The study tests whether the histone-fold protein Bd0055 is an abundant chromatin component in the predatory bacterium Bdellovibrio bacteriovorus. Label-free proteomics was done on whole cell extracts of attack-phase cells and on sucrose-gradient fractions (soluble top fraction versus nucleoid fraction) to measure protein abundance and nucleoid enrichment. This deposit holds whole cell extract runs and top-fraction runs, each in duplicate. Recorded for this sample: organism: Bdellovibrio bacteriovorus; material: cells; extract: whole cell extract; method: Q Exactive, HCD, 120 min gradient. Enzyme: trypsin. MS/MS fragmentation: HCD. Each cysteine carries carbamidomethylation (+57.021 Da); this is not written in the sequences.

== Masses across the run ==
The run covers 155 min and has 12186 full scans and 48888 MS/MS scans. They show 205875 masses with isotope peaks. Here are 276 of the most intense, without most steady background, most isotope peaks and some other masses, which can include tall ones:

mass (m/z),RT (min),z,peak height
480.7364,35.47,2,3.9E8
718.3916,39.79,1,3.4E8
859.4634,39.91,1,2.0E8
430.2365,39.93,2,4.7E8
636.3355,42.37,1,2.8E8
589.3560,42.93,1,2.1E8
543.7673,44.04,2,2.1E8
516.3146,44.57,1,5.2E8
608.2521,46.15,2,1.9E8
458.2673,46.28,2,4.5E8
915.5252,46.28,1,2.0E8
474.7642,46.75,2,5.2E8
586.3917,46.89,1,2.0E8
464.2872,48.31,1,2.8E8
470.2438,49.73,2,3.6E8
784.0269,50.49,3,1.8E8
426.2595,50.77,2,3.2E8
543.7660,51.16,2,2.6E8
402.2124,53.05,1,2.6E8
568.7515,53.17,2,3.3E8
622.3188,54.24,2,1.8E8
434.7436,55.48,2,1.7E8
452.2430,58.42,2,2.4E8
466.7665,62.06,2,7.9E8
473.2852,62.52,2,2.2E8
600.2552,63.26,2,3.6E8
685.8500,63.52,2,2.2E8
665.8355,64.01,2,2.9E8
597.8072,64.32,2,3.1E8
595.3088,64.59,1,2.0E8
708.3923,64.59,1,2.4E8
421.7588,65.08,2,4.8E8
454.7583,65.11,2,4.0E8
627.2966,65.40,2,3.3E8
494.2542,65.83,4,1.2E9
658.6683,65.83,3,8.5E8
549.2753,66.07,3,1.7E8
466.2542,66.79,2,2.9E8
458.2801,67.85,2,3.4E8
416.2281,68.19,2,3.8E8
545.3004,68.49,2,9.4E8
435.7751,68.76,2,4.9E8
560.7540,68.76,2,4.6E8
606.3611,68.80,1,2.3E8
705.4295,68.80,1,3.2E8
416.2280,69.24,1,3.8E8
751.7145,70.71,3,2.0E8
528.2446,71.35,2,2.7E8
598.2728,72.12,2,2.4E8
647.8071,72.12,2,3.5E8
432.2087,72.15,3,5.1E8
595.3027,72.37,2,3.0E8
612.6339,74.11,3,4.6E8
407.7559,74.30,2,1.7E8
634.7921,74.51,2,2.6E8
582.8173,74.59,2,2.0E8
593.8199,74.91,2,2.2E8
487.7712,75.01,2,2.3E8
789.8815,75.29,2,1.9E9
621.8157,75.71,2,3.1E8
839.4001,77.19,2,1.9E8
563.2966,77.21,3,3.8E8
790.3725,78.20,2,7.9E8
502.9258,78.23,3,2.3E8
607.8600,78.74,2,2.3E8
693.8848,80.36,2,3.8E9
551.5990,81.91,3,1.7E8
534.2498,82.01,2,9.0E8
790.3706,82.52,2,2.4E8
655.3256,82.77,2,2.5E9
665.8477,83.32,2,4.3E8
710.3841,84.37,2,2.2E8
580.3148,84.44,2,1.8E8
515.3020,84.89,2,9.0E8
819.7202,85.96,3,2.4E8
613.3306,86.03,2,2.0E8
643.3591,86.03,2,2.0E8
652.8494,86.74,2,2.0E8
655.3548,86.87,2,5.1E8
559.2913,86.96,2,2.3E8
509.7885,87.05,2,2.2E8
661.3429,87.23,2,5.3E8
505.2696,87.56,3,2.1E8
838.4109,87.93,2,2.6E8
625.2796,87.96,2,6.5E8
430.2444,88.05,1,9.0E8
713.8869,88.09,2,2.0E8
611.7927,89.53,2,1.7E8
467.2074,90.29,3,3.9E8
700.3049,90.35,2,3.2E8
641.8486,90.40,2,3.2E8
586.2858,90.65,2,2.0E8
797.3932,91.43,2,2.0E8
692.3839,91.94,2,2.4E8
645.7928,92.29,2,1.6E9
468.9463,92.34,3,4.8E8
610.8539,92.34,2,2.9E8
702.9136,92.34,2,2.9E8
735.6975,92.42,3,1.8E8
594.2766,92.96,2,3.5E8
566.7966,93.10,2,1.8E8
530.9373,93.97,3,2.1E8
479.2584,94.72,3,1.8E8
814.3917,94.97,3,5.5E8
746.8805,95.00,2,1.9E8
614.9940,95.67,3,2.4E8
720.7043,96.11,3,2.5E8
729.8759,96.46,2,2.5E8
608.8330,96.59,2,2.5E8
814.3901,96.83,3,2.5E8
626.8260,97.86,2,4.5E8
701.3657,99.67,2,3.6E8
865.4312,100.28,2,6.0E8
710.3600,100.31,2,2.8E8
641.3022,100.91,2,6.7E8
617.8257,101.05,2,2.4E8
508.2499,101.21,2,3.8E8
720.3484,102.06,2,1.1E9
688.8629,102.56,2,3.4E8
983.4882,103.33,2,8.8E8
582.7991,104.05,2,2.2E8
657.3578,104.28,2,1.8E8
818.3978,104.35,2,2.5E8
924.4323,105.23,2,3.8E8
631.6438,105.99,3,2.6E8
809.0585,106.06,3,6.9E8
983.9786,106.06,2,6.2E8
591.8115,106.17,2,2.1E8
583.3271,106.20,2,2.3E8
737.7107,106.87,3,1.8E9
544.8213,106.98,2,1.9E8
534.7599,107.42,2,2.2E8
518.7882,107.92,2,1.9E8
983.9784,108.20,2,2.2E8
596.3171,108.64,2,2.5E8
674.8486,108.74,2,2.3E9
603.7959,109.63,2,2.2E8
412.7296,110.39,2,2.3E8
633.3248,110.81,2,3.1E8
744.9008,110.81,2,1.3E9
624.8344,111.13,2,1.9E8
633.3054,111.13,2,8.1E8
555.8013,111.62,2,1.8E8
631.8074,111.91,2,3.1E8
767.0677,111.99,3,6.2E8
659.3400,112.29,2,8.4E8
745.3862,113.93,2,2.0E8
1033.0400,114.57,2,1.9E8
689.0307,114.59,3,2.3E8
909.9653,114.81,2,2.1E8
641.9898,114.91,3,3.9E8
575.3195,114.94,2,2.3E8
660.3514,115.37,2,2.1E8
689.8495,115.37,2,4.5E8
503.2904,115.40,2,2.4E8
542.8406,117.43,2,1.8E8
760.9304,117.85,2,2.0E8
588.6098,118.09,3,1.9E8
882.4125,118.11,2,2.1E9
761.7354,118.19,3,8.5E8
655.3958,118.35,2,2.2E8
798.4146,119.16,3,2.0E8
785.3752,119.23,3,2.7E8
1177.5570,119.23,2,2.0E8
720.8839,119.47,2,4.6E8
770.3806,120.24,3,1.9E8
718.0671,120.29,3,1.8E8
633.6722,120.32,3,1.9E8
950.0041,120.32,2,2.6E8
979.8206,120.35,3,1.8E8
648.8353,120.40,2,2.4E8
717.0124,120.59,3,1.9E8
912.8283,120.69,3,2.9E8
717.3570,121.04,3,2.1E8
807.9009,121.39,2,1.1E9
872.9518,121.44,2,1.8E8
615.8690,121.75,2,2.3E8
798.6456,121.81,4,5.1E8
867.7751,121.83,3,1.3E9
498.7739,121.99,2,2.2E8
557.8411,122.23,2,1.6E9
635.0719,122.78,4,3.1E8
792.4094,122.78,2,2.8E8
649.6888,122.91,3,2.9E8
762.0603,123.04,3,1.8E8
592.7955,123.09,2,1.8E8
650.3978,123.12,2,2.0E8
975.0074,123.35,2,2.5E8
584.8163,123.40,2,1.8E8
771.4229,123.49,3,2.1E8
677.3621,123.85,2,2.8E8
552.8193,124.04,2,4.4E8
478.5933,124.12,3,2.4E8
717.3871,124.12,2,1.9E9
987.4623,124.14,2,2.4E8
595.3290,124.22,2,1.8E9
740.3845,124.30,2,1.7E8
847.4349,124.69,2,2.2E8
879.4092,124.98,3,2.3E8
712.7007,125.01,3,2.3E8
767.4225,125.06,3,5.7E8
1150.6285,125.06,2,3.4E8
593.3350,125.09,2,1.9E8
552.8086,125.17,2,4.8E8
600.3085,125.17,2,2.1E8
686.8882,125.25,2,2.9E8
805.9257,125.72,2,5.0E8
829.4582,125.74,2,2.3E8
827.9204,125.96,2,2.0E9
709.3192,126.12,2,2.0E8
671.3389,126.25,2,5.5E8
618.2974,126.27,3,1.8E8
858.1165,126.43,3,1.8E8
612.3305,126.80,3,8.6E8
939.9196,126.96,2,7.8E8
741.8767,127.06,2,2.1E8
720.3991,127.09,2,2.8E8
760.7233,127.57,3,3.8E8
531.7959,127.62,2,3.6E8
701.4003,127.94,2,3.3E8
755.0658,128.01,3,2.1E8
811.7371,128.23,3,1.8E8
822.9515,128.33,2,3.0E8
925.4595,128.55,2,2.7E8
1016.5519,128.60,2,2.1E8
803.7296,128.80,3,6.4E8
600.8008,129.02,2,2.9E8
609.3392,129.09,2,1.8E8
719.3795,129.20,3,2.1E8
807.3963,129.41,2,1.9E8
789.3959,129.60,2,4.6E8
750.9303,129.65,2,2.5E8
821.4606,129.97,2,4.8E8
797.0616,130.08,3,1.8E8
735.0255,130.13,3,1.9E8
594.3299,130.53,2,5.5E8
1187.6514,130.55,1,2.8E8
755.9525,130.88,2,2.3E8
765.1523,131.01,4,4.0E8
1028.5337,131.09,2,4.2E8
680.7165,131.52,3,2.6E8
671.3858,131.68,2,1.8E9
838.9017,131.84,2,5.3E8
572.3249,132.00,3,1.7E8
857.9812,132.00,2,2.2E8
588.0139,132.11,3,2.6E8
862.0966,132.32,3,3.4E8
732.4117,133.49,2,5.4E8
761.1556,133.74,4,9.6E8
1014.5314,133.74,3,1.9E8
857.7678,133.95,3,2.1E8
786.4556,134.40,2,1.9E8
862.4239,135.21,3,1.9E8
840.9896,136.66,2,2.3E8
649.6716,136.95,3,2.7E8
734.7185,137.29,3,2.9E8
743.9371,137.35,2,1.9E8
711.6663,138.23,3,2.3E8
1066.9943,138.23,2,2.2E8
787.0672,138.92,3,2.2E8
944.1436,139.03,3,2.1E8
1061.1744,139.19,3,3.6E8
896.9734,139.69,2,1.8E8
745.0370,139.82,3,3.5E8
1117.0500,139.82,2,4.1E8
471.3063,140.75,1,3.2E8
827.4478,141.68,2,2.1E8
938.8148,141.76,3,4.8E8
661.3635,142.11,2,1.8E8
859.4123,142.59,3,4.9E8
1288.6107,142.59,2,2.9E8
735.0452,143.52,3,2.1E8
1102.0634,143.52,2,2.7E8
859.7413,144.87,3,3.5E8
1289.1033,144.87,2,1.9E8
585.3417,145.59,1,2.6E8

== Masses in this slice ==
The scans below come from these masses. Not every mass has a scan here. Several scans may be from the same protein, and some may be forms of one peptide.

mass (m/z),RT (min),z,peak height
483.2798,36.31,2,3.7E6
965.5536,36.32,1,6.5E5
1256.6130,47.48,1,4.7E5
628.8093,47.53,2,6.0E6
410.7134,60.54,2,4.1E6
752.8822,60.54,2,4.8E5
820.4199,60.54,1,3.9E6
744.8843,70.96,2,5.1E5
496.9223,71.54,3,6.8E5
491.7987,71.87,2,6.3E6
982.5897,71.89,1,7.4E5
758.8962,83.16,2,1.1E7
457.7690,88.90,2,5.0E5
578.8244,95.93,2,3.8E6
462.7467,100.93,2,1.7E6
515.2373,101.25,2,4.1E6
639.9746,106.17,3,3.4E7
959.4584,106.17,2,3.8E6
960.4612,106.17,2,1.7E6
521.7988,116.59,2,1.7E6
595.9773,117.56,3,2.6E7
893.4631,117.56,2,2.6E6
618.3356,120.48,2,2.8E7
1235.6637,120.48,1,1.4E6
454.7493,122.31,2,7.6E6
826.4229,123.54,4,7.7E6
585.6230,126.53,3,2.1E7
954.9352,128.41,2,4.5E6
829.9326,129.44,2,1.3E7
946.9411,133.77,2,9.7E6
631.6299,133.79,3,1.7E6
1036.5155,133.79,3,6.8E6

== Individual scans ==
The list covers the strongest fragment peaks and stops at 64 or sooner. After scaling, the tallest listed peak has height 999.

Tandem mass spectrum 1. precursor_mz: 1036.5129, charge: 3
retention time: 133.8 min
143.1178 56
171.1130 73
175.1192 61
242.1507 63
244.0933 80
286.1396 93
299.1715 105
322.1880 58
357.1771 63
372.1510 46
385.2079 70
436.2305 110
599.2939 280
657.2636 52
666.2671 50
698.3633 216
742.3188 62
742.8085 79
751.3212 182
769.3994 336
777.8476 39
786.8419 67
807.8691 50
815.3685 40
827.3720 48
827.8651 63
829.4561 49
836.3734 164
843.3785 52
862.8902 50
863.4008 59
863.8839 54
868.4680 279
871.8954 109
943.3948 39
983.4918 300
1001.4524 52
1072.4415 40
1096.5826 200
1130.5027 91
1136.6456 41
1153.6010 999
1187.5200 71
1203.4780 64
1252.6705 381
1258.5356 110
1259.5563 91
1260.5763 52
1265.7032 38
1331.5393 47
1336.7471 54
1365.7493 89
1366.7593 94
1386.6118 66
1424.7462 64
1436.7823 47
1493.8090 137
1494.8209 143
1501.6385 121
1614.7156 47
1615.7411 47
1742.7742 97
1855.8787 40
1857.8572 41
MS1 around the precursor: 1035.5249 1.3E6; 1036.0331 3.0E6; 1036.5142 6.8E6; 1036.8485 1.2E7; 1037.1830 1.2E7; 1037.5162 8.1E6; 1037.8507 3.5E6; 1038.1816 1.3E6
Candidate: AVQMEFHGTEGAQDLGALVGLDVAVYNFR (confident)
Source protein: Cytosol aminopeptidase (pepA, Q6MK58)
Labelled peaks: y1+ at 175.1192, y2+ at 322.1880, y3+ at 436.2305, y4+ at 599.2939, y5+ at 698.3633, y6+ at 769.3994, y6++ at 385.2079, y7+ at 868.4680, y8+ at 983.4918, y9+ at 1096.5826, y10+ at 1153.6010, y11+ at 1252.6705, y12+ at 1365.7493, y13+ at 1436.7823, y14+ at 1493.8090, b2+ at 171.1130, b3+ at 299.1715, b7+ at 843.3785, b9+ at 1001.4524, b10+ at 1130.5027, b11+ at 1187.5200, b13+ at 1386.6118, b14+ at 1501.6385, b14++ at 751.3212, b15+ at 1614.7156, b15++ at 807.8691, b16++ at 836.3734, b17+ at 1742.7742, b17++ at 871.8954, b18+ at 1855.8787, b14-H2O++ at 742.3188, b14-NH3++ at 742.8085, b16-H2O++ at 827.3720, b16-NH3++ at 827.8651, b17-H2O++ at 862.8902, a2+ at 143.1178, LGA internal at 242.1507, QD internal at 244.0933, DLG internal at 286.1396, QDL internal at 357.1771, GAQD internal at 372.1510, y12+ isotope at 1366.7593, y14+ isotope at 1494.8209

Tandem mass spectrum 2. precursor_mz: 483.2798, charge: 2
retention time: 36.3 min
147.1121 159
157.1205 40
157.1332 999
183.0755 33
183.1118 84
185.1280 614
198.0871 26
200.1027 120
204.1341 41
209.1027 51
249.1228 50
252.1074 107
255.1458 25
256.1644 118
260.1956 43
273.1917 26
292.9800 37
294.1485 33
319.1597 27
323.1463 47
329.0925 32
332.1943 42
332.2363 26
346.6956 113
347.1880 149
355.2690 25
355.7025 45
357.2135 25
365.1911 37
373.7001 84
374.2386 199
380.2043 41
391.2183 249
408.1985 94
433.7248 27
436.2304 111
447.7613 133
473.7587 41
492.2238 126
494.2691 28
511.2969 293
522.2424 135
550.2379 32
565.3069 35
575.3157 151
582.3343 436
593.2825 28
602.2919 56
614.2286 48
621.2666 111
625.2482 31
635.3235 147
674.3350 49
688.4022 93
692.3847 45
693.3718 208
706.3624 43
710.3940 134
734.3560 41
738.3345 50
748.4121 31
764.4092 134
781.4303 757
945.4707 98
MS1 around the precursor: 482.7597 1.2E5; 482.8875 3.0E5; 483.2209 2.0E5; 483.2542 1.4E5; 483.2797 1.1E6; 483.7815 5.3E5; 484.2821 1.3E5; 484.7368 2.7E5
Candidate: ALAQAHNLK (confident)
Source protein: Methionyl-tRNA formyltransferase (fmt, Q6MJL7)
Labelled peaks: y1+ at 147.1121, y2+ at 260.1956, y3+ at 374.2386, y4+ at 511.2969, y5+ at 582.3343, y6+ at 710.3940, y6++ at 355.7025, y7+ at 781.4303, y7++ at 391.2183, y8++ at 447.7613, b2+ at 185.1280, b3+ at 256.1644, b7+ at 706.3624, y3-NH3+ at 357.2135, y4-NH3+ at 494.2691, y5-NH3+ at 565.3069, y6-NH3+ at 693.3718, y6-NH3++ at 347.1880, y7-NH3+ at 764.4092, a2+ at 157.1332, AQ internal at 200.1027, AH internal at 209.1027, HN internal at 252.1074, AHN internal at 323.1463, HNL internal at 365.1911, AQAH internal at 408.1985, AHNL internal at 436.2304

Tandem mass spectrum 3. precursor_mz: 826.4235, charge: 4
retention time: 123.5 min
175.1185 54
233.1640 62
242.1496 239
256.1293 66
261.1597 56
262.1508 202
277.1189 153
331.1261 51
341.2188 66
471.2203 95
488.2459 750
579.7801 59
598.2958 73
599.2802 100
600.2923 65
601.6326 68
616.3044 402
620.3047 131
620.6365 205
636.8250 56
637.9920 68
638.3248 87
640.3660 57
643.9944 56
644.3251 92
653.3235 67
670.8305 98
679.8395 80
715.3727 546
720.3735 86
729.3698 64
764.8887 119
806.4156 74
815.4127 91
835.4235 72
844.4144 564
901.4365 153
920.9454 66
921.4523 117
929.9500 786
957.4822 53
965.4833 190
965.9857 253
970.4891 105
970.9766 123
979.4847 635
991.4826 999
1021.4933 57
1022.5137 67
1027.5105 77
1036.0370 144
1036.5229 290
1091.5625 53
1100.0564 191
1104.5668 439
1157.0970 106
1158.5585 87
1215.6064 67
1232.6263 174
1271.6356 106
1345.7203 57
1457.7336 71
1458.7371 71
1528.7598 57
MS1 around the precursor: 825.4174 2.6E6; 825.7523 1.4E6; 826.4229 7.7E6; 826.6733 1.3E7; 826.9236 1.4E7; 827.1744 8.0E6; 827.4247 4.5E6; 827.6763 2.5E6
Candidate: PGTITAIHDDHISVATGDGVLQLFEVQPESR (leaning); PGTITAVHEDHISVATGDGVLQLFEVQPESR (doubtful)
Labelled peaks, taking the likeliest candidate: y1+ at 175.1185, y2+ at 262.1508, y4+ at 488.2459, y5+ at 616.3044, y6+ at 715.3727, y7+ at 844.4144, y8+ at 991.4826, y9+ at 1104.5668, y10+ at 1232.6263, y11+ at 1345.7203, y25+++ at 921.4523, b3+ at 256.1293, b10+ at 1021.4933, b11+ at 1158.5585, b11++ at 579.7801, b12+ at 1271.6356, b13++ at 679.8395, b14+ at 1457.7336, b14++ at 729.3698, b15+ at 1528.7598, b15++ at 764.8887, b16++ at 815.4127, b18++ at 901.4365, b19++ at 929.9500, b19+++ at 620.3047, b20++ at 979.4847, b20+++ at 653.3235, b22++ at 1100.0564, y4-NH3+ at 471.2203, y5-H2O+ at 598.2958, y5-NH3+ at 599.2802, y10-NH3+ at 1215.6064, y27-H2O++ at 1458.7371, b13-H2O++ at 670.8305, b14-H2O++ at 720.3735, b16-H2O++ at 806.4156, b19-H2O++ at 920.9454, LF-CO internal at 233.1640, LQ internal at 242.1496, LF internal at 261.1597, FE internal at 277.1189, TGDG internal at 331.1261, VLQ internal at 341.2188, b19+++ isotope at 620.6365

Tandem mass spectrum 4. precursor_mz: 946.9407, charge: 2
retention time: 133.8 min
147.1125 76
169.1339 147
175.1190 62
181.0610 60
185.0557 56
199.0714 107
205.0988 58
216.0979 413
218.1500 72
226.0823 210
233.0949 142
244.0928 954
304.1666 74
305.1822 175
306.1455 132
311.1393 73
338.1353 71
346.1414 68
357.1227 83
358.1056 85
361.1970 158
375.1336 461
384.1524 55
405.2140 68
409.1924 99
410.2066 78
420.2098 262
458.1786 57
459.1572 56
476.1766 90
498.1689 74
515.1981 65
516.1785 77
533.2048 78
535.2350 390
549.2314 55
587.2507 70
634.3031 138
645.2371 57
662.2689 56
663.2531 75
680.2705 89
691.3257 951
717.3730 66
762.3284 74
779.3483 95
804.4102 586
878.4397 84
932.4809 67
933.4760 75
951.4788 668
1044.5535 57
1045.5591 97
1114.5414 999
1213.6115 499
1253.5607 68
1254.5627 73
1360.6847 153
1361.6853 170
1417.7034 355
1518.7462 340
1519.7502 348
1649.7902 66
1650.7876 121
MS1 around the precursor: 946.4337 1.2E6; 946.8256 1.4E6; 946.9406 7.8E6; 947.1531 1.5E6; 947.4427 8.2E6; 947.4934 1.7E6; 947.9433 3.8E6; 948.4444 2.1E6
Candidate: NEMTGFVYFLGVDDSAK (confident)
Source protein: Cytosol aminopeptidase (pepA, Q6MK58)
Labelled peaks: y1+ at 147.1125, y2+ at 218.1500, y3+ at 305.1822, y4+ at 420.2098, y5+ at 535.2350, y6+ at 634.3031, y7+ at 691.3257, y8+ at 804.4102, y9+ at 951.4788, y10+ at 1114.5414, y11+ at 1213.6115, y12+ at 1360.6847, y13+ at 1417.7034, y14+ at 1518.7462, y15+ at 1649.7902, b2+ at 244.0928, b3+ at 375.1336, b4+ at 476.1766, b5+ at 533.2048, b6+ at 680.2705, y9-H2O+ at 933.4760, b2-H2O+ at 226.0823, b3-H2O+ at 357.1227, b3-NH3+ at 358.1056, b4-NH3+ at 459.1572, b5-NH3+ at 516.1785, a2+ at 216.0979, GF internal at 205.0988, MT internal at 233.0949, GFV internal at 304.1666, TGF internal at 306.1455, YF internal at 311.1393, TGFV internal at 405.2140, FVY internal at 410.2066, y12+ isotope at 1361.6853, y14+ isotope at 1519.7502, y15+ isotope at 1650.7876

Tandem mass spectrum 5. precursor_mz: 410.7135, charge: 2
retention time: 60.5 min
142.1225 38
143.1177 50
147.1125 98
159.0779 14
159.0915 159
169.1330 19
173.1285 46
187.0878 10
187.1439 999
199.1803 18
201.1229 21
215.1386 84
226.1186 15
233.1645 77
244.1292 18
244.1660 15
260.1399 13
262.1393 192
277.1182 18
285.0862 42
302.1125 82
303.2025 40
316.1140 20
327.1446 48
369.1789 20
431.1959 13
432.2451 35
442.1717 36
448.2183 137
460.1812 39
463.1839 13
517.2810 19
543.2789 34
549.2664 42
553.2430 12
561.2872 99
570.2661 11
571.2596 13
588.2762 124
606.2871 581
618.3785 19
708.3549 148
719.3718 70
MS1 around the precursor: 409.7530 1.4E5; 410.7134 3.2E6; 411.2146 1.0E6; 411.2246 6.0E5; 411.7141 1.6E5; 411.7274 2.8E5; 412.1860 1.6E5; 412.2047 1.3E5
Candidate: TLGTWDK (confident)
Source protein: Cytosol aminopeptidase (pepA, Q6MK58)
Labelled peaks: y1+ at 147.1125, y2+ at 262.1393, y3+ at 448.2183, y4+ at 549.2664, y5+ at 606.2871, y6+ at 719.3718, b2+ at 215.1386, y2-H2O+ at 244.1292, y3-NH3+ at 431.1959, y5-H2O+ at 588.2762, a2+ at 187.1439, a3+ at 244.1660, GT internal at 159.0779, WD internal at 302.1125, GTWD internal at 460.1812, W immonium at 159.0915
Probable co-eluting peptide: LFEEGVK [z=2] - y3+ at 303.2025, y4+ at 432.2451, y5+ at 561.2872, y6+ at 708.3549

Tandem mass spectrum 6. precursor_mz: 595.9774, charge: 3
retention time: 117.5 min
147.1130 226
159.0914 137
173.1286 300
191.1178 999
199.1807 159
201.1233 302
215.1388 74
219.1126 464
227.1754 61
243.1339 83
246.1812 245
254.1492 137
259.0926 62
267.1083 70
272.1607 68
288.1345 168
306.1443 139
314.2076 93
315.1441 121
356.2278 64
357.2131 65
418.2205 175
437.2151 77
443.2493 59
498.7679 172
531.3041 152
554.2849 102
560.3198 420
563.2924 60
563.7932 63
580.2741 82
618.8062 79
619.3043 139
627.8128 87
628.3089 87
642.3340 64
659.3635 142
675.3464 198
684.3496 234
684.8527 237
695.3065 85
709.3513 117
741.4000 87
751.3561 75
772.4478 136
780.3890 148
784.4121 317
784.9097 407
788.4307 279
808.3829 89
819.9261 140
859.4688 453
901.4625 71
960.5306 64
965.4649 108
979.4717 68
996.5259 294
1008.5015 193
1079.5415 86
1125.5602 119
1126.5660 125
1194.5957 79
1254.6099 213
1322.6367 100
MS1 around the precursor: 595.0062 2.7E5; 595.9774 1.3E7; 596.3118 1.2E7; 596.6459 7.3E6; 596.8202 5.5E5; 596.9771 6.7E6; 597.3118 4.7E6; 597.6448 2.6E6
Candidate: FASLIEEHALDWQVK (confident)
Source protein: Cytosol aminopeptidase (pepA, Q6MK58)
Labelled peaks: y1+ at 147.1130, y2+ at 246.1812, y4+ at 560.3198, y5+ at 675.3464, y6+ at 788.4307, y7+ at 859.4688, y8+ at 996.5259, y8++ at 498.7679, y9+ at 1125.5602, y9++ at 563.2924, y10+ at 1254.6099, y10++ at 627.8128, y11++ at 684.3496, y13++ at 784.4121, y14++ at 819.9261, b2+ at 219.1126, b3+ at 306.1443, y3-H2O+ at 356.2278, y3-NH3+ at 357.2131, y9-H2O++ at 554.2849, y10-H2O++ at 618.8062, b3-H2O+ at 288.1345, a2+ at 191.1178, SL-CO internal at 173.1286, LI-CO internal at 199.1807, SL internal at 201.1233, IE-CO internal at 215.1388, LI internal at 227.1754, IE internal at 243.1339, ASL-H2O internal at 254.1492, EE internal at 259.0926, EH internal at 267.1083, ASL internal at 272.1607, SLI internal at 314.2076, WQ internal at 315.1441, HALD internal at 437.2151, SLIE internal at 443.2493, W immonium at 159.0914, y9++ isotope at 563.7932, y10++ isotope at 628.3089, y11++ isotope at 684.8527, y13++ isotope at 784.9097, y9+ isotope at 1126.5660

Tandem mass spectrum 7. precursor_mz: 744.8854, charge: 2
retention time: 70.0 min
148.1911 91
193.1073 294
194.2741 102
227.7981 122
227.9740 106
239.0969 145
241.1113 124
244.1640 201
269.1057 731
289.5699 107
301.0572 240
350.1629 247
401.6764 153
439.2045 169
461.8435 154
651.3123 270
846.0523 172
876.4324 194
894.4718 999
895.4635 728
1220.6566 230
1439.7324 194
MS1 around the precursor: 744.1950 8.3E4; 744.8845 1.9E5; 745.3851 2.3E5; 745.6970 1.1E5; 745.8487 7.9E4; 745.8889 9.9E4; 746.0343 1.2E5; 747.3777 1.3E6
Candidate: HMVNLPPNDLNPK (fairly confident)
Source protein: Cytosol aminopeptidase (pepA, Q6MK58)
Labelled peaks: y2+ at 244.1640, y8+ at 894.4718, y11+ at 1220.6566, b2+ at 269.1057, b3-H2O+ at 350.1629, a2+ at 241.1113, PPNDLN internal at 651.3123

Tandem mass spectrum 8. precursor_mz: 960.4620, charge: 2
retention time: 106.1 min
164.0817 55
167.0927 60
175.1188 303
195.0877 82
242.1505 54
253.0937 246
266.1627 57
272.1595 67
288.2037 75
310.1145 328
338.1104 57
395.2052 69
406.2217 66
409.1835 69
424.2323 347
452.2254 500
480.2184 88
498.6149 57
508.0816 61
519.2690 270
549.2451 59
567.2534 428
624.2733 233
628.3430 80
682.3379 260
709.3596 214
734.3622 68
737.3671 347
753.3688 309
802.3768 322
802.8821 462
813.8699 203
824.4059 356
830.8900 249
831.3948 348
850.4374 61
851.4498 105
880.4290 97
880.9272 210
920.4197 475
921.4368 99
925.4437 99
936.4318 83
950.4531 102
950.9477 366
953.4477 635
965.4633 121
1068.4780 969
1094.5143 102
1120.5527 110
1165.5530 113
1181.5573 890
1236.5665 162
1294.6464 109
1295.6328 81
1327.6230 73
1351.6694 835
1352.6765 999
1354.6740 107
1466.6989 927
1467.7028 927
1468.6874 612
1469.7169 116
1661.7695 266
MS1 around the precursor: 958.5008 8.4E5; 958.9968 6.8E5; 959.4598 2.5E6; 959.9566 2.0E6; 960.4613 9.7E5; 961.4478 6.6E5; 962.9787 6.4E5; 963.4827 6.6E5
Candidate: ASVGHDGLIDEAAYSWAR isolated at M+2 (confident)
Source protein: Cytosol aminopeptidase (pepA, Q6MK58)
Labelled peaks: y1+ at 175.1188, y4+ at 519.2690, y5+ at 682.3379, y6+ at 753.3688, y7+ at 824.4059, y8+ at 953.4477, y9+ at 1068.4780, y10+ at 1181.5573, y11+ at 1294.6464, y12+ at 1351.6694, y13+ at 1466.6989, y14++ at 802.3768, y15++ at 830.8900, y16++ at 880.4290, b5+ at 452.2254, b6+ at 567.2534, b7+ at 624.2733, b8+ at 737.3671, b9+ at 850.4374, b10+ at 965.4633, b11+ at 1094.5143, b12+ at 1165.5530, y8-NH3+ at 936.4318, b6-H2O+ at 549.2451, b15-H2O+ at 1468.6874, a5+ at 424.2323, a8+ at 709.3596, parent-H2O++ at 950.4531, parent-NH3++ at 950.9477, GH-CO internal at 167.0927, GH internal at 195.0877, HD internal at 253.0937, GHD internal at 310.1145, VGHD internal at 409.1835, y14++ isotope at 802.8821, y15++ isotope at 831.3948, y16++ isotope at 880.9272, y12+ isotope at 1352.6765, y13+ isotope at 1467.7028

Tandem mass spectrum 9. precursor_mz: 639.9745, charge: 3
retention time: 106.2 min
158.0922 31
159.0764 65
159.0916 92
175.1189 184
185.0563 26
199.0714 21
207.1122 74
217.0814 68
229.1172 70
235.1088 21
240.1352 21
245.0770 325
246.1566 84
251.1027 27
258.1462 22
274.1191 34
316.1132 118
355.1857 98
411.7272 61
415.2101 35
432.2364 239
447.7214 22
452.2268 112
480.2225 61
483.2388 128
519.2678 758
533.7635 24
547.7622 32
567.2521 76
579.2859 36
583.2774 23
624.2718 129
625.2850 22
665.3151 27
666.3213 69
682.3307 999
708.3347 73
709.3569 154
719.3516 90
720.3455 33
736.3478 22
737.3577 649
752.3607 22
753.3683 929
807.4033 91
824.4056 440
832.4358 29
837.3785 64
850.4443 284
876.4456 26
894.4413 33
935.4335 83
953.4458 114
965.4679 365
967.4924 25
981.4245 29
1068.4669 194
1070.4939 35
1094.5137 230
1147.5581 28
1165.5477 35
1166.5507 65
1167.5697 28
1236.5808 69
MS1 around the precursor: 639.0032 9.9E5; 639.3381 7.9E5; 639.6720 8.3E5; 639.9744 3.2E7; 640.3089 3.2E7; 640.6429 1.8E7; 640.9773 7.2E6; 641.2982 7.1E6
Candidate: ASVGHDGLIDEAAYSWAR (confident)
Source protein: Cytosol aminopeptidase (pepA, Q6MK58)
Labelled peaks: y1+ at 175.1189, y2+ at 246.1566, y3+ at 432.2364, y4+ at 519.2678, y5+ at 682.3307, y6+ at 753.3683, y7+ at 824.4056, y8+ at 953.4458, y9+ at 1068.4669, b2+ at 159.0764, b3+ at 258.1462, b5+ at 452.2268, b6+ at 567.2521, b7+ at 624.2718, b8+ at 737.3577, b9+ at 850.4443, b10+ at 965.4679, b10++ at 483.2388, b11+ at 1094.5137, b11++ at 547.7622, b12+ at 1165.5477, b12++ at 583.2774, b13+ at 1236.5808, y1-NH3+ at 158.0922, y3-NH3+ at 415.2101, y6-NH3+ at 736.3478, y8-H2O+ at 935.4335, b3-H2O+ at 240.1352, b8-H2O+ at 719.3516, b9-H2O+ at 832.4358, AY-CO internal at 207.1122, DE-CO internal at 217.0814, ID internal at 229.1172, AY internal at 235.1088, DE internal at 245.0770, YS internal at 251.1027, SW internal at 274.1191, DEA internal at 316.1132, W immonium at 159.0916

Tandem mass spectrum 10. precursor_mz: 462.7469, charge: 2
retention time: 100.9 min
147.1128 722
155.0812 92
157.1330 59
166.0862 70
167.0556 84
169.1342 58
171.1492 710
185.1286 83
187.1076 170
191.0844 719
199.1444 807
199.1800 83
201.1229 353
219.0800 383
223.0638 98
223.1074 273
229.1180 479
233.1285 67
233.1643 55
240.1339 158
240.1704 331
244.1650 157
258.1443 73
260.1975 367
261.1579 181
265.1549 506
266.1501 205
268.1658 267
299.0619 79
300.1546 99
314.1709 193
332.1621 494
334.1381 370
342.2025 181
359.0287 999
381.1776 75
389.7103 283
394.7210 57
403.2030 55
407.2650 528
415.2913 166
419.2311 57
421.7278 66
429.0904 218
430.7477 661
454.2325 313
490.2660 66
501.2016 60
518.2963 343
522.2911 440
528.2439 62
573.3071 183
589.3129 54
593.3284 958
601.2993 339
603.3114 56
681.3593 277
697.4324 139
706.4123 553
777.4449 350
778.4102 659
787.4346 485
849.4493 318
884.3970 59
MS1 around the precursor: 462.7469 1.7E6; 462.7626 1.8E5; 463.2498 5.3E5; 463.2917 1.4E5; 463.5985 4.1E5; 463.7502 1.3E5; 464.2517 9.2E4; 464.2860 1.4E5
Candidate: M(+15.99)AIADFLK (confident)
Source protein: Methionyl-tRNA formyltransferase (fmt, Q6MJL7)
Labelled peaks: y1+ at 147.1128, y2+ at 260.1975, y3+ at 407.2650, y4+ at 522.2911, y5+ at 593.3284, y6+ at 706.4123, y7+ at 777.4449, b2+ at 219.0800, b3+ at 332.1621, b4+ at 403.2030, b2-CH4SO+ at 155.0812, b3-CH4SO+ at 268.1658, b6-CH4SO+ at 601.2993, a2+ at 191.0844, parent-CH4SO++ at 430.7477, parent-NH3++ at 454.2325, IAD internal at 300.1546, ADF internal at 334.1381

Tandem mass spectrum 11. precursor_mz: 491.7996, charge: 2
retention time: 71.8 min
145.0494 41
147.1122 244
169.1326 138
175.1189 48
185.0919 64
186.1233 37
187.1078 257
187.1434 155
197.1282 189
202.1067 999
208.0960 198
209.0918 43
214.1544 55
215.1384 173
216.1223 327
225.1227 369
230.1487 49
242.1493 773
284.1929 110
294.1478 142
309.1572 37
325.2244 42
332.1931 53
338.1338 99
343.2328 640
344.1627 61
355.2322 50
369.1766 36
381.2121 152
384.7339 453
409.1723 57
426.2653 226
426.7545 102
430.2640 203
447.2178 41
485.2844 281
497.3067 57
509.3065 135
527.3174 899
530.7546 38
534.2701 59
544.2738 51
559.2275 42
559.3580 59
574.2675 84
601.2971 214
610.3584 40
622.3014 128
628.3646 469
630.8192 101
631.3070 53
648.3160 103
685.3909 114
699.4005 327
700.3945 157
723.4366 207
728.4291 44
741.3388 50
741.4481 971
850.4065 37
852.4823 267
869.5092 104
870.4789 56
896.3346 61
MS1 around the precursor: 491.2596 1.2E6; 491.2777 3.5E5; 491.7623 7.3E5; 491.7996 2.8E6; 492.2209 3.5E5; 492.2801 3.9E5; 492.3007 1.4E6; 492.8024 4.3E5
Candidate: LQLTPSPVK (confident)
Source protein: Methionyl-tRNA formyltransferase (fmt, Q6MJL7)
Labelled peaks: y1+ at 147.1122, y3+ at 343.2328, y4+ at 430.2640, y5+ at 527.3174, y6+ at 628.3646, y7+ at 741.4481, y8+ at 869.5092, b2+ at 242.1493, b3+ at 355.2322, y3-H2O+ at 325.2244, y5-H2O+ at 509.3065, y6-H2O+ at 610.3584, y7-H2O+ at 723.4366, y8-NH3+ at 852.4823, b2-NH3+ at 225.1227, a2+ at 214.1544, PV-CO internal at 169.1326, PS internal at 185.0919, LT-CO internal at 187.1434, PV internal at 197.1282, LT internal at 215.1384, PSPV internal at 381.2121

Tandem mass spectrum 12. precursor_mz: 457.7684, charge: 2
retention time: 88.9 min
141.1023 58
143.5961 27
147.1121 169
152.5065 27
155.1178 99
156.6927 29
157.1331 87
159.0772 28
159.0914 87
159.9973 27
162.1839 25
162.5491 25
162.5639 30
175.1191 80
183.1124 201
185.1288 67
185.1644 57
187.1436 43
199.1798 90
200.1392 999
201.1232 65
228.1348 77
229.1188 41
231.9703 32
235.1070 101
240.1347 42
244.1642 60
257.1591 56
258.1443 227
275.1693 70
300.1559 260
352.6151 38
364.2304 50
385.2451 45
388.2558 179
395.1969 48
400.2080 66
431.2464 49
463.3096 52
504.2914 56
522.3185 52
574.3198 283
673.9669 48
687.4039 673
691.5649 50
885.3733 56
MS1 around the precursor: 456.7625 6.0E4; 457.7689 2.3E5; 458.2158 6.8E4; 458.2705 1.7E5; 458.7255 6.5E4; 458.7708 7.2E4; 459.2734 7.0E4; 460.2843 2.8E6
Candidate: NILADLQK (confident)
Source protein: Putative Lysophospholipase (Bd1415, Q6MN47)
Labelled peaks: y1+ at 147.1121, y2+ at 275.1693, y3+ at 388.2558, y5+ at 574.3198, y6+ at 687.4039, b2+ at 228.1348, y2-H2O+ at 257.1591, y2-NH3+ at 258.1443, a2+ at 200.1392, LA-CO internal at 157.1331, LA internal at 185.1288, DL-CO internal at 201.1232, DL internal at 229.1188, LAD internal at 300.1559

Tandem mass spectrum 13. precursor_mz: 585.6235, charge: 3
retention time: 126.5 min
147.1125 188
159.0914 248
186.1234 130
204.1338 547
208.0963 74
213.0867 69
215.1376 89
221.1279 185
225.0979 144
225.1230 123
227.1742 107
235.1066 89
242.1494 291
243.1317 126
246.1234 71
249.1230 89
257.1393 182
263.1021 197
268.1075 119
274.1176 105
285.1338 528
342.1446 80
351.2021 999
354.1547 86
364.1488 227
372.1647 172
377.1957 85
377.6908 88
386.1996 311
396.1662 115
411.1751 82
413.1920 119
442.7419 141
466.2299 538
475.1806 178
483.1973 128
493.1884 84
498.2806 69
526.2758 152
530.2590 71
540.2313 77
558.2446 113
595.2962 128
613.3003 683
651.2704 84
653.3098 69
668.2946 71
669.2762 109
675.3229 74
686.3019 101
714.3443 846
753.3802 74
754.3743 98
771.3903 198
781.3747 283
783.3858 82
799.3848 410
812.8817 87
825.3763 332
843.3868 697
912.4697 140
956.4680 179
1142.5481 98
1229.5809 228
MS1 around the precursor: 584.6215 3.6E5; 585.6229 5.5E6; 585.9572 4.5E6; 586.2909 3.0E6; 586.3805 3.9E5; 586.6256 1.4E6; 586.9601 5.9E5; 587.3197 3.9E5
Candidate: LQFHSWIETFDFGK (confident)
Source protein: Cytosol aminopeptidase (pepA, Q6MK58)
Labelled peaks: y1+ at 147.1125, y2+ at 204.1338, y3+ at 351.2021, y4+ at 466.2299, y6+ at 714.3443, y7+ at 843.3868, y8+ at 956.4680, y10+ at 1229.5809, b2+ at 242.1494, b4+ at 526.2758, b6+ at 799.3848, b7+ at 912.4697, y2-H2O+ at 186.1234, y7-H2O+ at 825.3763, y7-H2O++ at 413.1920, b2-NH3+ at 225.1230, b5-H2O+ at 595.2962, b6-H2O+ at 781.3747, a4+ at 498.2806, a6+ at 771.3903, IE-CO internal at 215.1376, TF-CO internal at 221.1279, HS internal at 225.0979, FD-CO internal at 235.1066, IE internal at 243.1317, SW-CO internal at 246.1234, TF internal at 249.1230, FH-CO internal at 257.1393, FD internal at 263.1021, SW internal at 274.1176, FH internal at 285.1338, FHS-H2O internal at 354.1547, TFD internal at 364.1488, FHS internal at 372.1647, HSW internal at 411.1751, ETFD internal at 493.1884, WIET internal at 530.2590, FHSW internal at 558.2446, W immonium at 159.0914

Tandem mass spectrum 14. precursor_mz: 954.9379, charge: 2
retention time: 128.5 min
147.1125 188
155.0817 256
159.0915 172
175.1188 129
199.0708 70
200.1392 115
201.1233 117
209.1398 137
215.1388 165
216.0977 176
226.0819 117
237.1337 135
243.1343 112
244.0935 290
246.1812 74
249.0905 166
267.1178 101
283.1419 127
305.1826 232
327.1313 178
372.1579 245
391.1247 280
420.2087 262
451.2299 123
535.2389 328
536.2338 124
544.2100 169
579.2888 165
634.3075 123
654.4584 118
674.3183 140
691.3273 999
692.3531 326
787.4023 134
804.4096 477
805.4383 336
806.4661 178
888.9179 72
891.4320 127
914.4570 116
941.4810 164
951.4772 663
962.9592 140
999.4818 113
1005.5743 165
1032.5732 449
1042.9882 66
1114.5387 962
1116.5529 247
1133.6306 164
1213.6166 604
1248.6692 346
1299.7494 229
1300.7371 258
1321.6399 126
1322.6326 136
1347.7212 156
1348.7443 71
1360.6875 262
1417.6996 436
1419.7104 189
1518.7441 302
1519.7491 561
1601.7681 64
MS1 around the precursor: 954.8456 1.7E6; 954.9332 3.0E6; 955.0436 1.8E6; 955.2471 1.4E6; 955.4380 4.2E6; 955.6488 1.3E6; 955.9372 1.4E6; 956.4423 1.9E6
Compared with scan 4, the neutral mass is about 15.99 Da heavier. Shared peaks include that scan's y7+, y8+, y9+, y10+, y11+, y12+, y13+ and y14+. Moved by the same mass: that scan's b3+ to 391.1247.
Candidate: NEM(+15.99)TGFVYFLGVDDSAK (confident)
Source protein: Cytosol aminopeptidase (pepA, Q6MK58)
Labelled peaks: y1+ at 147.1125, y3+ at 305.1826, y4+ at 420.2087, y5+ at 535.2389, y6+ at 634.3075, y7+ at 691.3273, y8+ at 804.4096, y9+ at 951.4772, y10+ at 1114.5387, y11+ at 1213.6166, y12+ at 1360.6875, y13+ at 1417.6996, y14+ at 1518.7441, b2+ at 244.0935, b3+ at 391.1247, y2-H2O+ at 200.1392, y2-NH3+ at 201.1233, y16-H2O++ at 888.9179, b2-H2O+ at 226.0819, b3-CH4SO+ at 327.1313, a2+ at 216.0977, M(+15.99)T internal at 249.0905

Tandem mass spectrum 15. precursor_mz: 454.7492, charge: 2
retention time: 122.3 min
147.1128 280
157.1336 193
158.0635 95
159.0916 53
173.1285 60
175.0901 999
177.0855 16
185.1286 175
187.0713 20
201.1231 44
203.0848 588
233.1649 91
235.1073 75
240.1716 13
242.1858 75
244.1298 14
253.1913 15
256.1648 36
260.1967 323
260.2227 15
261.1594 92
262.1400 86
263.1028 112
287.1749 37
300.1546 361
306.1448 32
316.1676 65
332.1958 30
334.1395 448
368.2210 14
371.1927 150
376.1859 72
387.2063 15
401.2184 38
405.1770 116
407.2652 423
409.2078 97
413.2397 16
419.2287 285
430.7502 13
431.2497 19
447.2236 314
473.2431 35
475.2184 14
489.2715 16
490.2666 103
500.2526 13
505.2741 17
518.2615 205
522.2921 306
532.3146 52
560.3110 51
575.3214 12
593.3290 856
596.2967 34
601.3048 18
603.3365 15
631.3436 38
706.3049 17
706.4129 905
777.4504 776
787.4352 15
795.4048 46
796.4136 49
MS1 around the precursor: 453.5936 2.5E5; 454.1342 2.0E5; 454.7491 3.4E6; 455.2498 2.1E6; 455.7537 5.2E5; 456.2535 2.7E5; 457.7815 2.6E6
Relative to scan 10, this peptide measures about 16.00 Da lighter. The peaks in common include that scan's y1+, y2+, y3+, y4+, y5+, y6+ and y7+. Shifted by that mass: that scan's b2+ to 203.0848, b3+ to 316.1676, b4+ to 387.2063.
Candidate: MAIADFLK (confident)
Source protein: Methionyl-tRNA formyltransferase (fmt, Q6MJL7)
Labelled peaks: y1+ at 147.1128, y2+ at 260.1967, y3+ at 407.2652, y4+ at 522.2921, y5+ at 593.3290, y6+ at 706.4129, y7+ at 777.4504, b2+ at 203.0848, b3+ at 316.1676, b4+ at 387.2063, y2-H2O+ at 242.1858, y5-H2O+ at 575.3214, a2+ at 175.0901, AI-CO internal at 157.1336, AI internal at 185.1286, AD internal at 187.0713, FL-CO internal at 233.1649, DF-CO internal at 235.1073, AIA internal at 256.1648, FL internal at 261.1594, DF internal at 263.1028, IAD internal at 300.1546, ADF internal at 334.1395, AIAD internal at 371.1927, DFL internal at 376.1859, IADF internal at 447.2236

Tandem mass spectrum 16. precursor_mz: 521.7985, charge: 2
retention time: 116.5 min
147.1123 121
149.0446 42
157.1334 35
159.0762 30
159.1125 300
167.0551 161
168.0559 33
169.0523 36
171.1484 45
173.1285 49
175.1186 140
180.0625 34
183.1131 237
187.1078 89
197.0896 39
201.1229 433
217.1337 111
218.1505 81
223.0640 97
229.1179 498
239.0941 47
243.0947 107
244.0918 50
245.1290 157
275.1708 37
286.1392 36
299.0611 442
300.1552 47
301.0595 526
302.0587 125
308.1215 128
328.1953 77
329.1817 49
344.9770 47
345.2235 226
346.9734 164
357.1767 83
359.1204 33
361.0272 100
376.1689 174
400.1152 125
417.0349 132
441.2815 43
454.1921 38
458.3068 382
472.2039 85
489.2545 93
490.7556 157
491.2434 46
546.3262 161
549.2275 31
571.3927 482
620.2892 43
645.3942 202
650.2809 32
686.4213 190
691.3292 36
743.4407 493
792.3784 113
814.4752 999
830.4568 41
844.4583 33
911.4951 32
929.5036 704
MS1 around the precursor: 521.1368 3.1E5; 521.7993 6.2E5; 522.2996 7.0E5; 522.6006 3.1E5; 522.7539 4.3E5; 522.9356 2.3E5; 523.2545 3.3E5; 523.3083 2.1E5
Candidate: LDAGDIIGIR (confident)
Source protein: Methionyl-tRNA formyltransferase (fmt, Q6MJL7)
Labelled peaks: y1+ at 175.1186, y3+ at 345.2235, y4+ at 458.3068, y5+ at 571.3927, y6+ at 686.4213, y7+ at 743.4407, y8+ at 814.4752, y9+ at 929.5036, b2+ at 229.1179, b3+ at 300.1552, b4+ at 357.1767, b5+ at 472.2039, y3-NH3+ at 328.1953, y4-NH3+ at 441.2815, y9-H2O+ at 911.4951, b5-H2O+ at 454.1921, a2+ at 201.1229, a4+ at 329.1817, DAG internal at 244.0918, GDI internal at 286.1392, DAGD internal at 359.1204

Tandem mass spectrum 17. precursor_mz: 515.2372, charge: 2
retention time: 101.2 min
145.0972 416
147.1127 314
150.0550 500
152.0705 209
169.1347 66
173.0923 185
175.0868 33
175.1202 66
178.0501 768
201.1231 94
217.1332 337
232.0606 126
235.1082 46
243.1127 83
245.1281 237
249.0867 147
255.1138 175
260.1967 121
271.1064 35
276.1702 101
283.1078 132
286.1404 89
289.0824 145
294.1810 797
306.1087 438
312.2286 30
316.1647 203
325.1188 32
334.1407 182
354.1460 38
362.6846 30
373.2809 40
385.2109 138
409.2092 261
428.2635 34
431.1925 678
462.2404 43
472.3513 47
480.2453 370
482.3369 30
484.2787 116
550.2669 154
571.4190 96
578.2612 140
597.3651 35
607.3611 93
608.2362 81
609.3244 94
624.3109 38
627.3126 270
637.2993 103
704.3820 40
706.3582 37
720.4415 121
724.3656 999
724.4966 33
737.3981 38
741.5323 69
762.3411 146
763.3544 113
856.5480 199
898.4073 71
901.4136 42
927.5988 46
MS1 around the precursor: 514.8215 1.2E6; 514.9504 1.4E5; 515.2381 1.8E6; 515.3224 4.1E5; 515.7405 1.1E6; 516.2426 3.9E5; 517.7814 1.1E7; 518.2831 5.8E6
Candidate: MSSPFADFK (confident)
Source protein: a variant or close relative of Cytosol aminopeptidase (pepA, Q6MK58)
Labelled peaks: y1+ at 147.1127, y2+ at 294.1810, y3+ at 409.2092, y4+ at 480.2453, y5+ at 627.3126, y6+ at 724.3656, y6++ at 362.6846, b3+ at 306.1087, y2-H2O+ at 276.1702, y6-H2O+ at 706.3582, PFA internal at 316.1647, FAD internal at 334.1407, PFAD internal at 431.1925, PFADF internal at 578.2612

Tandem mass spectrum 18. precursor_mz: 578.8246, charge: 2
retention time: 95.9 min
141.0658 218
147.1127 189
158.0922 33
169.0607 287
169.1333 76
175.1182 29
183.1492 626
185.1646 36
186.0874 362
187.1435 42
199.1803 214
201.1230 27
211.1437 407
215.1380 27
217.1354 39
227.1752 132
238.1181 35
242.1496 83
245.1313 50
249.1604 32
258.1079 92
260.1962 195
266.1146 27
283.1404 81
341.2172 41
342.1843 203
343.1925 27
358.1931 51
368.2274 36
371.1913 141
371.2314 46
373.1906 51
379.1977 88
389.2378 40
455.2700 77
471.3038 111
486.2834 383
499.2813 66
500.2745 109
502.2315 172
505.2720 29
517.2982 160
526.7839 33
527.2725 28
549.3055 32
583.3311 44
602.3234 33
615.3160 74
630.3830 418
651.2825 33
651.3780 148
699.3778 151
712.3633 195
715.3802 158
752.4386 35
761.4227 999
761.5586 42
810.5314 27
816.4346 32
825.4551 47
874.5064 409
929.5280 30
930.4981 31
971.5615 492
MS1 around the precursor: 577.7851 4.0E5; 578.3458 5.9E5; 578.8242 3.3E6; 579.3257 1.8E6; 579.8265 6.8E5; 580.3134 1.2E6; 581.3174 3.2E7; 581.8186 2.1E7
Candidate: ANPLMLQEIK (confident)
Source protein: Methionyl-tRNA formyltransferase (fmt, Q6MJL7)
Labelled peaks: y1+ at 147.1127, y2+ at 260.1962, y3+ at 389.2378, y4+ at 517.2982, y5+ at 630.3830, y6+ at 761.4227, y7+ at 874.5064, y8+ at 971.5615, y8++ at 486.2834, b2+ at 186.0874, b3+ at 283.1404, y3-H2O+ at 371.2314, y4-NH3+ at 500.2745, b2-NH3+ at 169.0607, b3-NH3+ at 266.1146, b4-NH3+ at 379.1977, a2+ at 158.0922, PL-CO internal at 183.1492, PL internal at 211.1437, LM-CO internal at 217.1354, LQ internal at 242.1496, LM internal at 245.1313, QE internal at 258.1079, PLM internal at 342.1843, LQE internal at 371.1913, MLQ internal at 373.1906, PLML internal at 455.2700, MLQE internal at 502.2315, PLMLQ internal at 583.3311

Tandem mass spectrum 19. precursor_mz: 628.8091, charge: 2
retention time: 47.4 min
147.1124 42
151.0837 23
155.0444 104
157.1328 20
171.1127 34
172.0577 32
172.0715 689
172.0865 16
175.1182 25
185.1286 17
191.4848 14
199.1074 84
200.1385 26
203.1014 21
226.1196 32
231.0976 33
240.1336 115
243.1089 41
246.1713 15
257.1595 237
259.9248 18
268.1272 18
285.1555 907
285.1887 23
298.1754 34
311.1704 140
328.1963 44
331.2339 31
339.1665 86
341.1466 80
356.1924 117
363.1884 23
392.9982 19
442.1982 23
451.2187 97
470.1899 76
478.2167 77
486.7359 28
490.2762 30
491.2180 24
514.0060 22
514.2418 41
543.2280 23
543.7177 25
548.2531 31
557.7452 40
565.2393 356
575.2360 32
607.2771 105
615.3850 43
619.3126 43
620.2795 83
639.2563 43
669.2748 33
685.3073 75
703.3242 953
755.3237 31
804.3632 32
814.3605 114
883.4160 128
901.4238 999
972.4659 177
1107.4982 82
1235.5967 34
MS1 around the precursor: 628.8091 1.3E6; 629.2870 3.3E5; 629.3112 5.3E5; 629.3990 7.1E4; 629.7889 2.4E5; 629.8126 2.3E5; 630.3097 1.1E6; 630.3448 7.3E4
Candidate: GNLAPTPQDESK (confident)
Source protein: Methionyl-tRNA formyltransferase (fmt, Q6MJL7)
Labelled peaks: y1+ at 147.1124, y3+ at 363.1884, y4+ at 478.2167, y6+ at 703.3242, y7+ at 804.3632, y8+ at 901.4238, y8++ at 451.2187, y9+ at 972.4659, y9++ at 486.7359, b2+ at 172.0715, b3+ at 285.1555, b4+ at 356.1924, y6-H2O+ at 685.3073, y8-H2O+ at 883.4160, b2-NH3+ at 155.0444, b3-NH3+ at 268.1272, b4-NH3+ at 339.1665, a3+ at 257.1595, a4+ at 328.1963, LA-CO internal at 157.1328, PT-CO internal at 171.1127, LA internal at 185.1286, PT internal at 199.1074, PQ internal at 226.1196, PQD internal at 341.1466, PQDE internal at 470.1899

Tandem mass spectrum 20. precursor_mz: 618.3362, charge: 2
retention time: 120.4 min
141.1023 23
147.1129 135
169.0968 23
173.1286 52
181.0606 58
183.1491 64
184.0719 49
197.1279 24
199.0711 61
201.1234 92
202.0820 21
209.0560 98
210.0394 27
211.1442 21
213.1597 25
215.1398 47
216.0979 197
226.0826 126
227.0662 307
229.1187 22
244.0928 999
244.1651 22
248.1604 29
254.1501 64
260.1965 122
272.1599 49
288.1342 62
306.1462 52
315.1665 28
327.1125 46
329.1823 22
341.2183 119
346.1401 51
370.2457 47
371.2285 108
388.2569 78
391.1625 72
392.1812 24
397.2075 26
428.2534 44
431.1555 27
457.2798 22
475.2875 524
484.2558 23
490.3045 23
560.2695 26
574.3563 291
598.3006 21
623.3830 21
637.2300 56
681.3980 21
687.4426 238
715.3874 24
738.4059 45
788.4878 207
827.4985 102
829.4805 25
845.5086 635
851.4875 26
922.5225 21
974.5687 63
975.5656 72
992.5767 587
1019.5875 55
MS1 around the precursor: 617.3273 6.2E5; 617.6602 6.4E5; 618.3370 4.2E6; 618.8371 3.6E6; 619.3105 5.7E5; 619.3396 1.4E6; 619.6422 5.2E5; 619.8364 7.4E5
Candidate: DQFGTLVSQLK (confident)
Source protein: Cytosol aminopeptidase (pepA, Q6MK58)
Labelled peaks: y1+ at 147.1129, y2+ at 260.1965, y3+ at 388.2569, y4+ at 475.2875, y5+ at 574.3563, y6+ at 687.4426, y7+ at 788.4878, y8+ at 845.5086, y9+ at 992.5767, b2+ at 244.0928, b3+ at 391.1625, y3-H2O+ at 370.2457, y3-NH3+ at 371.2285, y4-H2O+ at 457.2798, y8-H2O+ at 827.4985, y9-H2O+ at 974.5687, b2-H2O+ at 226.0826, b2-NH3+ at 227.0662, b4-NH3+ at 431.1555, a2+ at 216.0979, TL-H2O internal at 197.1279, LV internal at 213.1597, TL internal at 215.1398, GTL-H2O internal at 254.1501, GTL internal at 272.1599, FGT-H2O internal at 288.1342, FGT internal at 306.1462, VSQ internal at 315.1665, SQL internal at 329.1823, LVSQ internal at 428.2534, y9-H2O+ isotope at 975.5656

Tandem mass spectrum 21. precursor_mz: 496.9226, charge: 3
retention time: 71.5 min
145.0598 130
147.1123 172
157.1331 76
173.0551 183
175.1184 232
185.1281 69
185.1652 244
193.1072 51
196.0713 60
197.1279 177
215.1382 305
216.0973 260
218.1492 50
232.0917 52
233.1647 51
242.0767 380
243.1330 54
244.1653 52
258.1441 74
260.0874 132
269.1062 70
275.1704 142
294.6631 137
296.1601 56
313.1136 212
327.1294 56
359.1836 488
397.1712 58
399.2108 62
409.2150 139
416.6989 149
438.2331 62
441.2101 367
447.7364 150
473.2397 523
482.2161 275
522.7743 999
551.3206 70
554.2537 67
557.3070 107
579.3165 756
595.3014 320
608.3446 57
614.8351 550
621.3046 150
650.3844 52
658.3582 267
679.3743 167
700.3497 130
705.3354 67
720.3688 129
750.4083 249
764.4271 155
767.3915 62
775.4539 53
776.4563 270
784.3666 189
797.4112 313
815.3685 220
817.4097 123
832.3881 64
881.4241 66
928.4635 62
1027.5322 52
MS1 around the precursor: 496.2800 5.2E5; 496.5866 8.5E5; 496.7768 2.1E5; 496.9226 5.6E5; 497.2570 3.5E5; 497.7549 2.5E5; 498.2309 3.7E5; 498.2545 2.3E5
Candidate: HMVNLPPNDLNPK (fairly confident)
Source protein: Cytosol aminopeptidase (pepA, Q6MK58)
Labelled peaks: y1+ at 147.1123, y2+ at 244.1653, y7+ at 797.4112, y7++ at 399.2108, y8++ at 447.7364, b2+ at 269.1062, b4+ at 482.2161, b5+ at 595.3014

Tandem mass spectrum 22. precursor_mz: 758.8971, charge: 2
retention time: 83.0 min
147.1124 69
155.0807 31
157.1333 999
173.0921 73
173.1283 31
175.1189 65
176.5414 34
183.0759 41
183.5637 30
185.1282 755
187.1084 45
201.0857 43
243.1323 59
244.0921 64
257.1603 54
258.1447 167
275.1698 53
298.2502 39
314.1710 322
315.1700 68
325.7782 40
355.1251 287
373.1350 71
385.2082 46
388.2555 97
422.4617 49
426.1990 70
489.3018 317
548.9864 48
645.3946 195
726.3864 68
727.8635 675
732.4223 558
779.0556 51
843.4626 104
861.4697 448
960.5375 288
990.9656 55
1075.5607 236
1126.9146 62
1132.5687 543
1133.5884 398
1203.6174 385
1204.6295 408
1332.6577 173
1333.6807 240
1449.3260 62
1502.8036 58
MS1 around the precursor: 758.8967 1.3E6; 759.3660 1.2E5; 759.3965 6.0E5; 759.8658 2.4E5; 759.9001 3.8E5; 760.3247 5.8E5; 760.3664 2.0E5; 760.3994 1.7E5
Candidate: AIEAGDVESGVTLQK (confident)
Source protein: Methionyl-tRNA formyltransferase (fmt, Q6MJL7)
Labelled peaks: y1+ at 147.1124, y2+ at 275.1698, y3+ at 388.2555, y4+ at 489.3018, y6+ at 645.3946, y7+ at 732.4223, y8+ at 861.4697, y9+ at 960.5375, y10+ at 1075.5607, y11+ at 1132.5687, y12+ at 1203.6174, y13+ at 1332.6577, b2+ at 185.1282, b3+ at 314.1710, b4+ at 385.2082, y2-H2O+ at 257.1603, y2-NH3+ at 258.1447, y8-H2O+ at 843.4626, a2+ at 157.1333, EA-CO internal at 173.0921, EA-H2O internal at 183.0759, EA internal at 201.0857, IE internal at 243.1323, AGD internal at 244.0921, EAGD internal at 373.1350, y12+ isotope at 1204.6295

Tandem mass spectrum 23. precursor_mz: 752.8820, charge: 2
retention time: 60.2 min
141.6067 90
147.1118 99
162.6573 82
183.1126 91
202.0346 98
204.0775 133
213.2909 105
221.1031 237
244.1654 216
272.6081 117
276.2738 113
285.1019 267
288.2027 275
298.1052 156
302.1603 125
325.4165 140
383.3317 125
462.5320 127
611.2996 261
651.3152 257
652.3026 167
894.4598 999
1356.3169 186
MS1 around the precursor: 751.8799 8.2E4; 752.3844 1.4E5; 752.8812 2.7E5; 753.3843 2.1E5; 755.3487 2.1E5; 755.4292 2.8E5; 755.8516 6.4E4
Against scan 7, the neutral mass is about 15.99 Da heavier. The peaks in common include scan 7's y2+ and y8+. Shifted by that mass: scan 7's b2+ to 285.1019.
Candidate: HM(+15.99)VNLPPNDLNPK (fairly confident)
Source protein: Cytosol aminopeptidase (pepA, Q6MK58)
Labelled peaks: y1+ at 147.1118, y2+ at 244.1654, y8+ at 894.4598, b2+ at 285.1019, b5+ at 611.2996, b2-CH4SO+ at 221.1031

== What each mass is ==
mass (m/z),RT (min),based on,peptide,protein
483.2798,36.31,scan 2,ALAQAHNLK,fmt
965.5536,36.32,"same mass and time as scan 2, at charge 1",ALAQAHNLK,fmt
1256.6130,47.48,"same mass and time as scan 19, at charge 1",GNLAPTPQDESK,fmt
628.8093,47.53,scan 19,GNLAPTPQDESK,fmt
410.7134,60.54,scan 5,TLGTWDK,pepA
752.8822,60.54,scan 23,HM(+15.99)VNLPPNDLNPK,pepA
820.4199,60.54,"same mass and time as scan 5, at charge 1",TLGTWDK,pepA
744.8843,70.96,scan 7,HMVNLPPNDLNPK,pepA
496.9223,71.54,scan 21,HMVNLPPNDLNPK,pepA
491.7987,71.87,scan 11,LQLTPSPVK,fmt
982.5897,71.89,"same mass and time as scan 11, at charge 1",LQLTPSPVK,fmt
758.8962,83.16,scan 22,AIEAGDVESGVTLQK,fmt
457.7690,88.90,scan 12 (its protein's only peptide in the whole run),NILADLQK,Putative Lysophospholipase (Q6MN47) (rests on one peptide)
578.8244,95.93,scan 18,ANPLMLQEIK,fmt
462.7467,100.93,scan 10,M(+15.99)AIADFLK,fmt
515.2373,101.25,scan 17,MSSPFADFK,a variant or close relative of pepA
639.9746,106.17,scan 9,ASVGHDGLIDEAAYSWAR,pepA
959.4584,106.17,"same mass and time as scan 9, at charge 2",ASVGHDGLIDEAAYSWAR,pepA
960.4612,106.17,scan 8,ASVGHDGLIDEAAYSWAR isolated at M+2,pepA
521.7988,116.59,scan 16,LDAGDIIGIR,fmt
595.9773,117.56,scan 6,FASLIEEHALDWQVK,pepA
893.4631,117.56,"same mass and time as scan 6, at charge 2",FASLIEEHALDWQVK,pepA
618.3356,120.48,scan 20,DQFGTLVSQLK,pepA
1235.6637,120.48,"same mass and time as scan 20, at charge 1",DQFGTLVSQLK,pepA
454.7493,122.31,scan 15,MAIADFLK,fmt
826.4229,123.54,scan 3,PGTITAIHDDHISVATGDGVLQLFEVQPESR (uncertain),-
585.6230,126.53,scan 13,LQFHSWIETFDFGK,pepA
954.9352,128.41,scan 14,NEM(+15.99)TGFVYFLGVDDSAK,pepA
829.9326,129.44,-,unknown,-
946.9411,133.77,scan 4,NEMTGFVYFLGVDDSAK,pepA
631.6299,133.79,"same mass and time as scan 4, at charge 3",NEMTGFVYFLGVDDSAK,pepA
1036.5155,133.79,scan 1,AVQMEFHGTEGAQDLGALVGLDVAVYNFR,pepA

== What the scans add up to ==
- Scans 1, 4, 5, 6, 7, 8, 9, 13, 14, 17, 20, 21 and 23: 9 peptides of Cytosol aminopeptidase (pepA, Q6MK58) or of its close relatives.
- Scans 2, 10, 11, 15, 16, 18, 19 and 22: 7 peptides of Methionyl-tRNA formyltransferase (fmt, Q6MJL7). These scans cover residues 45-62, 71-80, 128-142, 147-156, 191-202 and 299-306 of its 318 residues.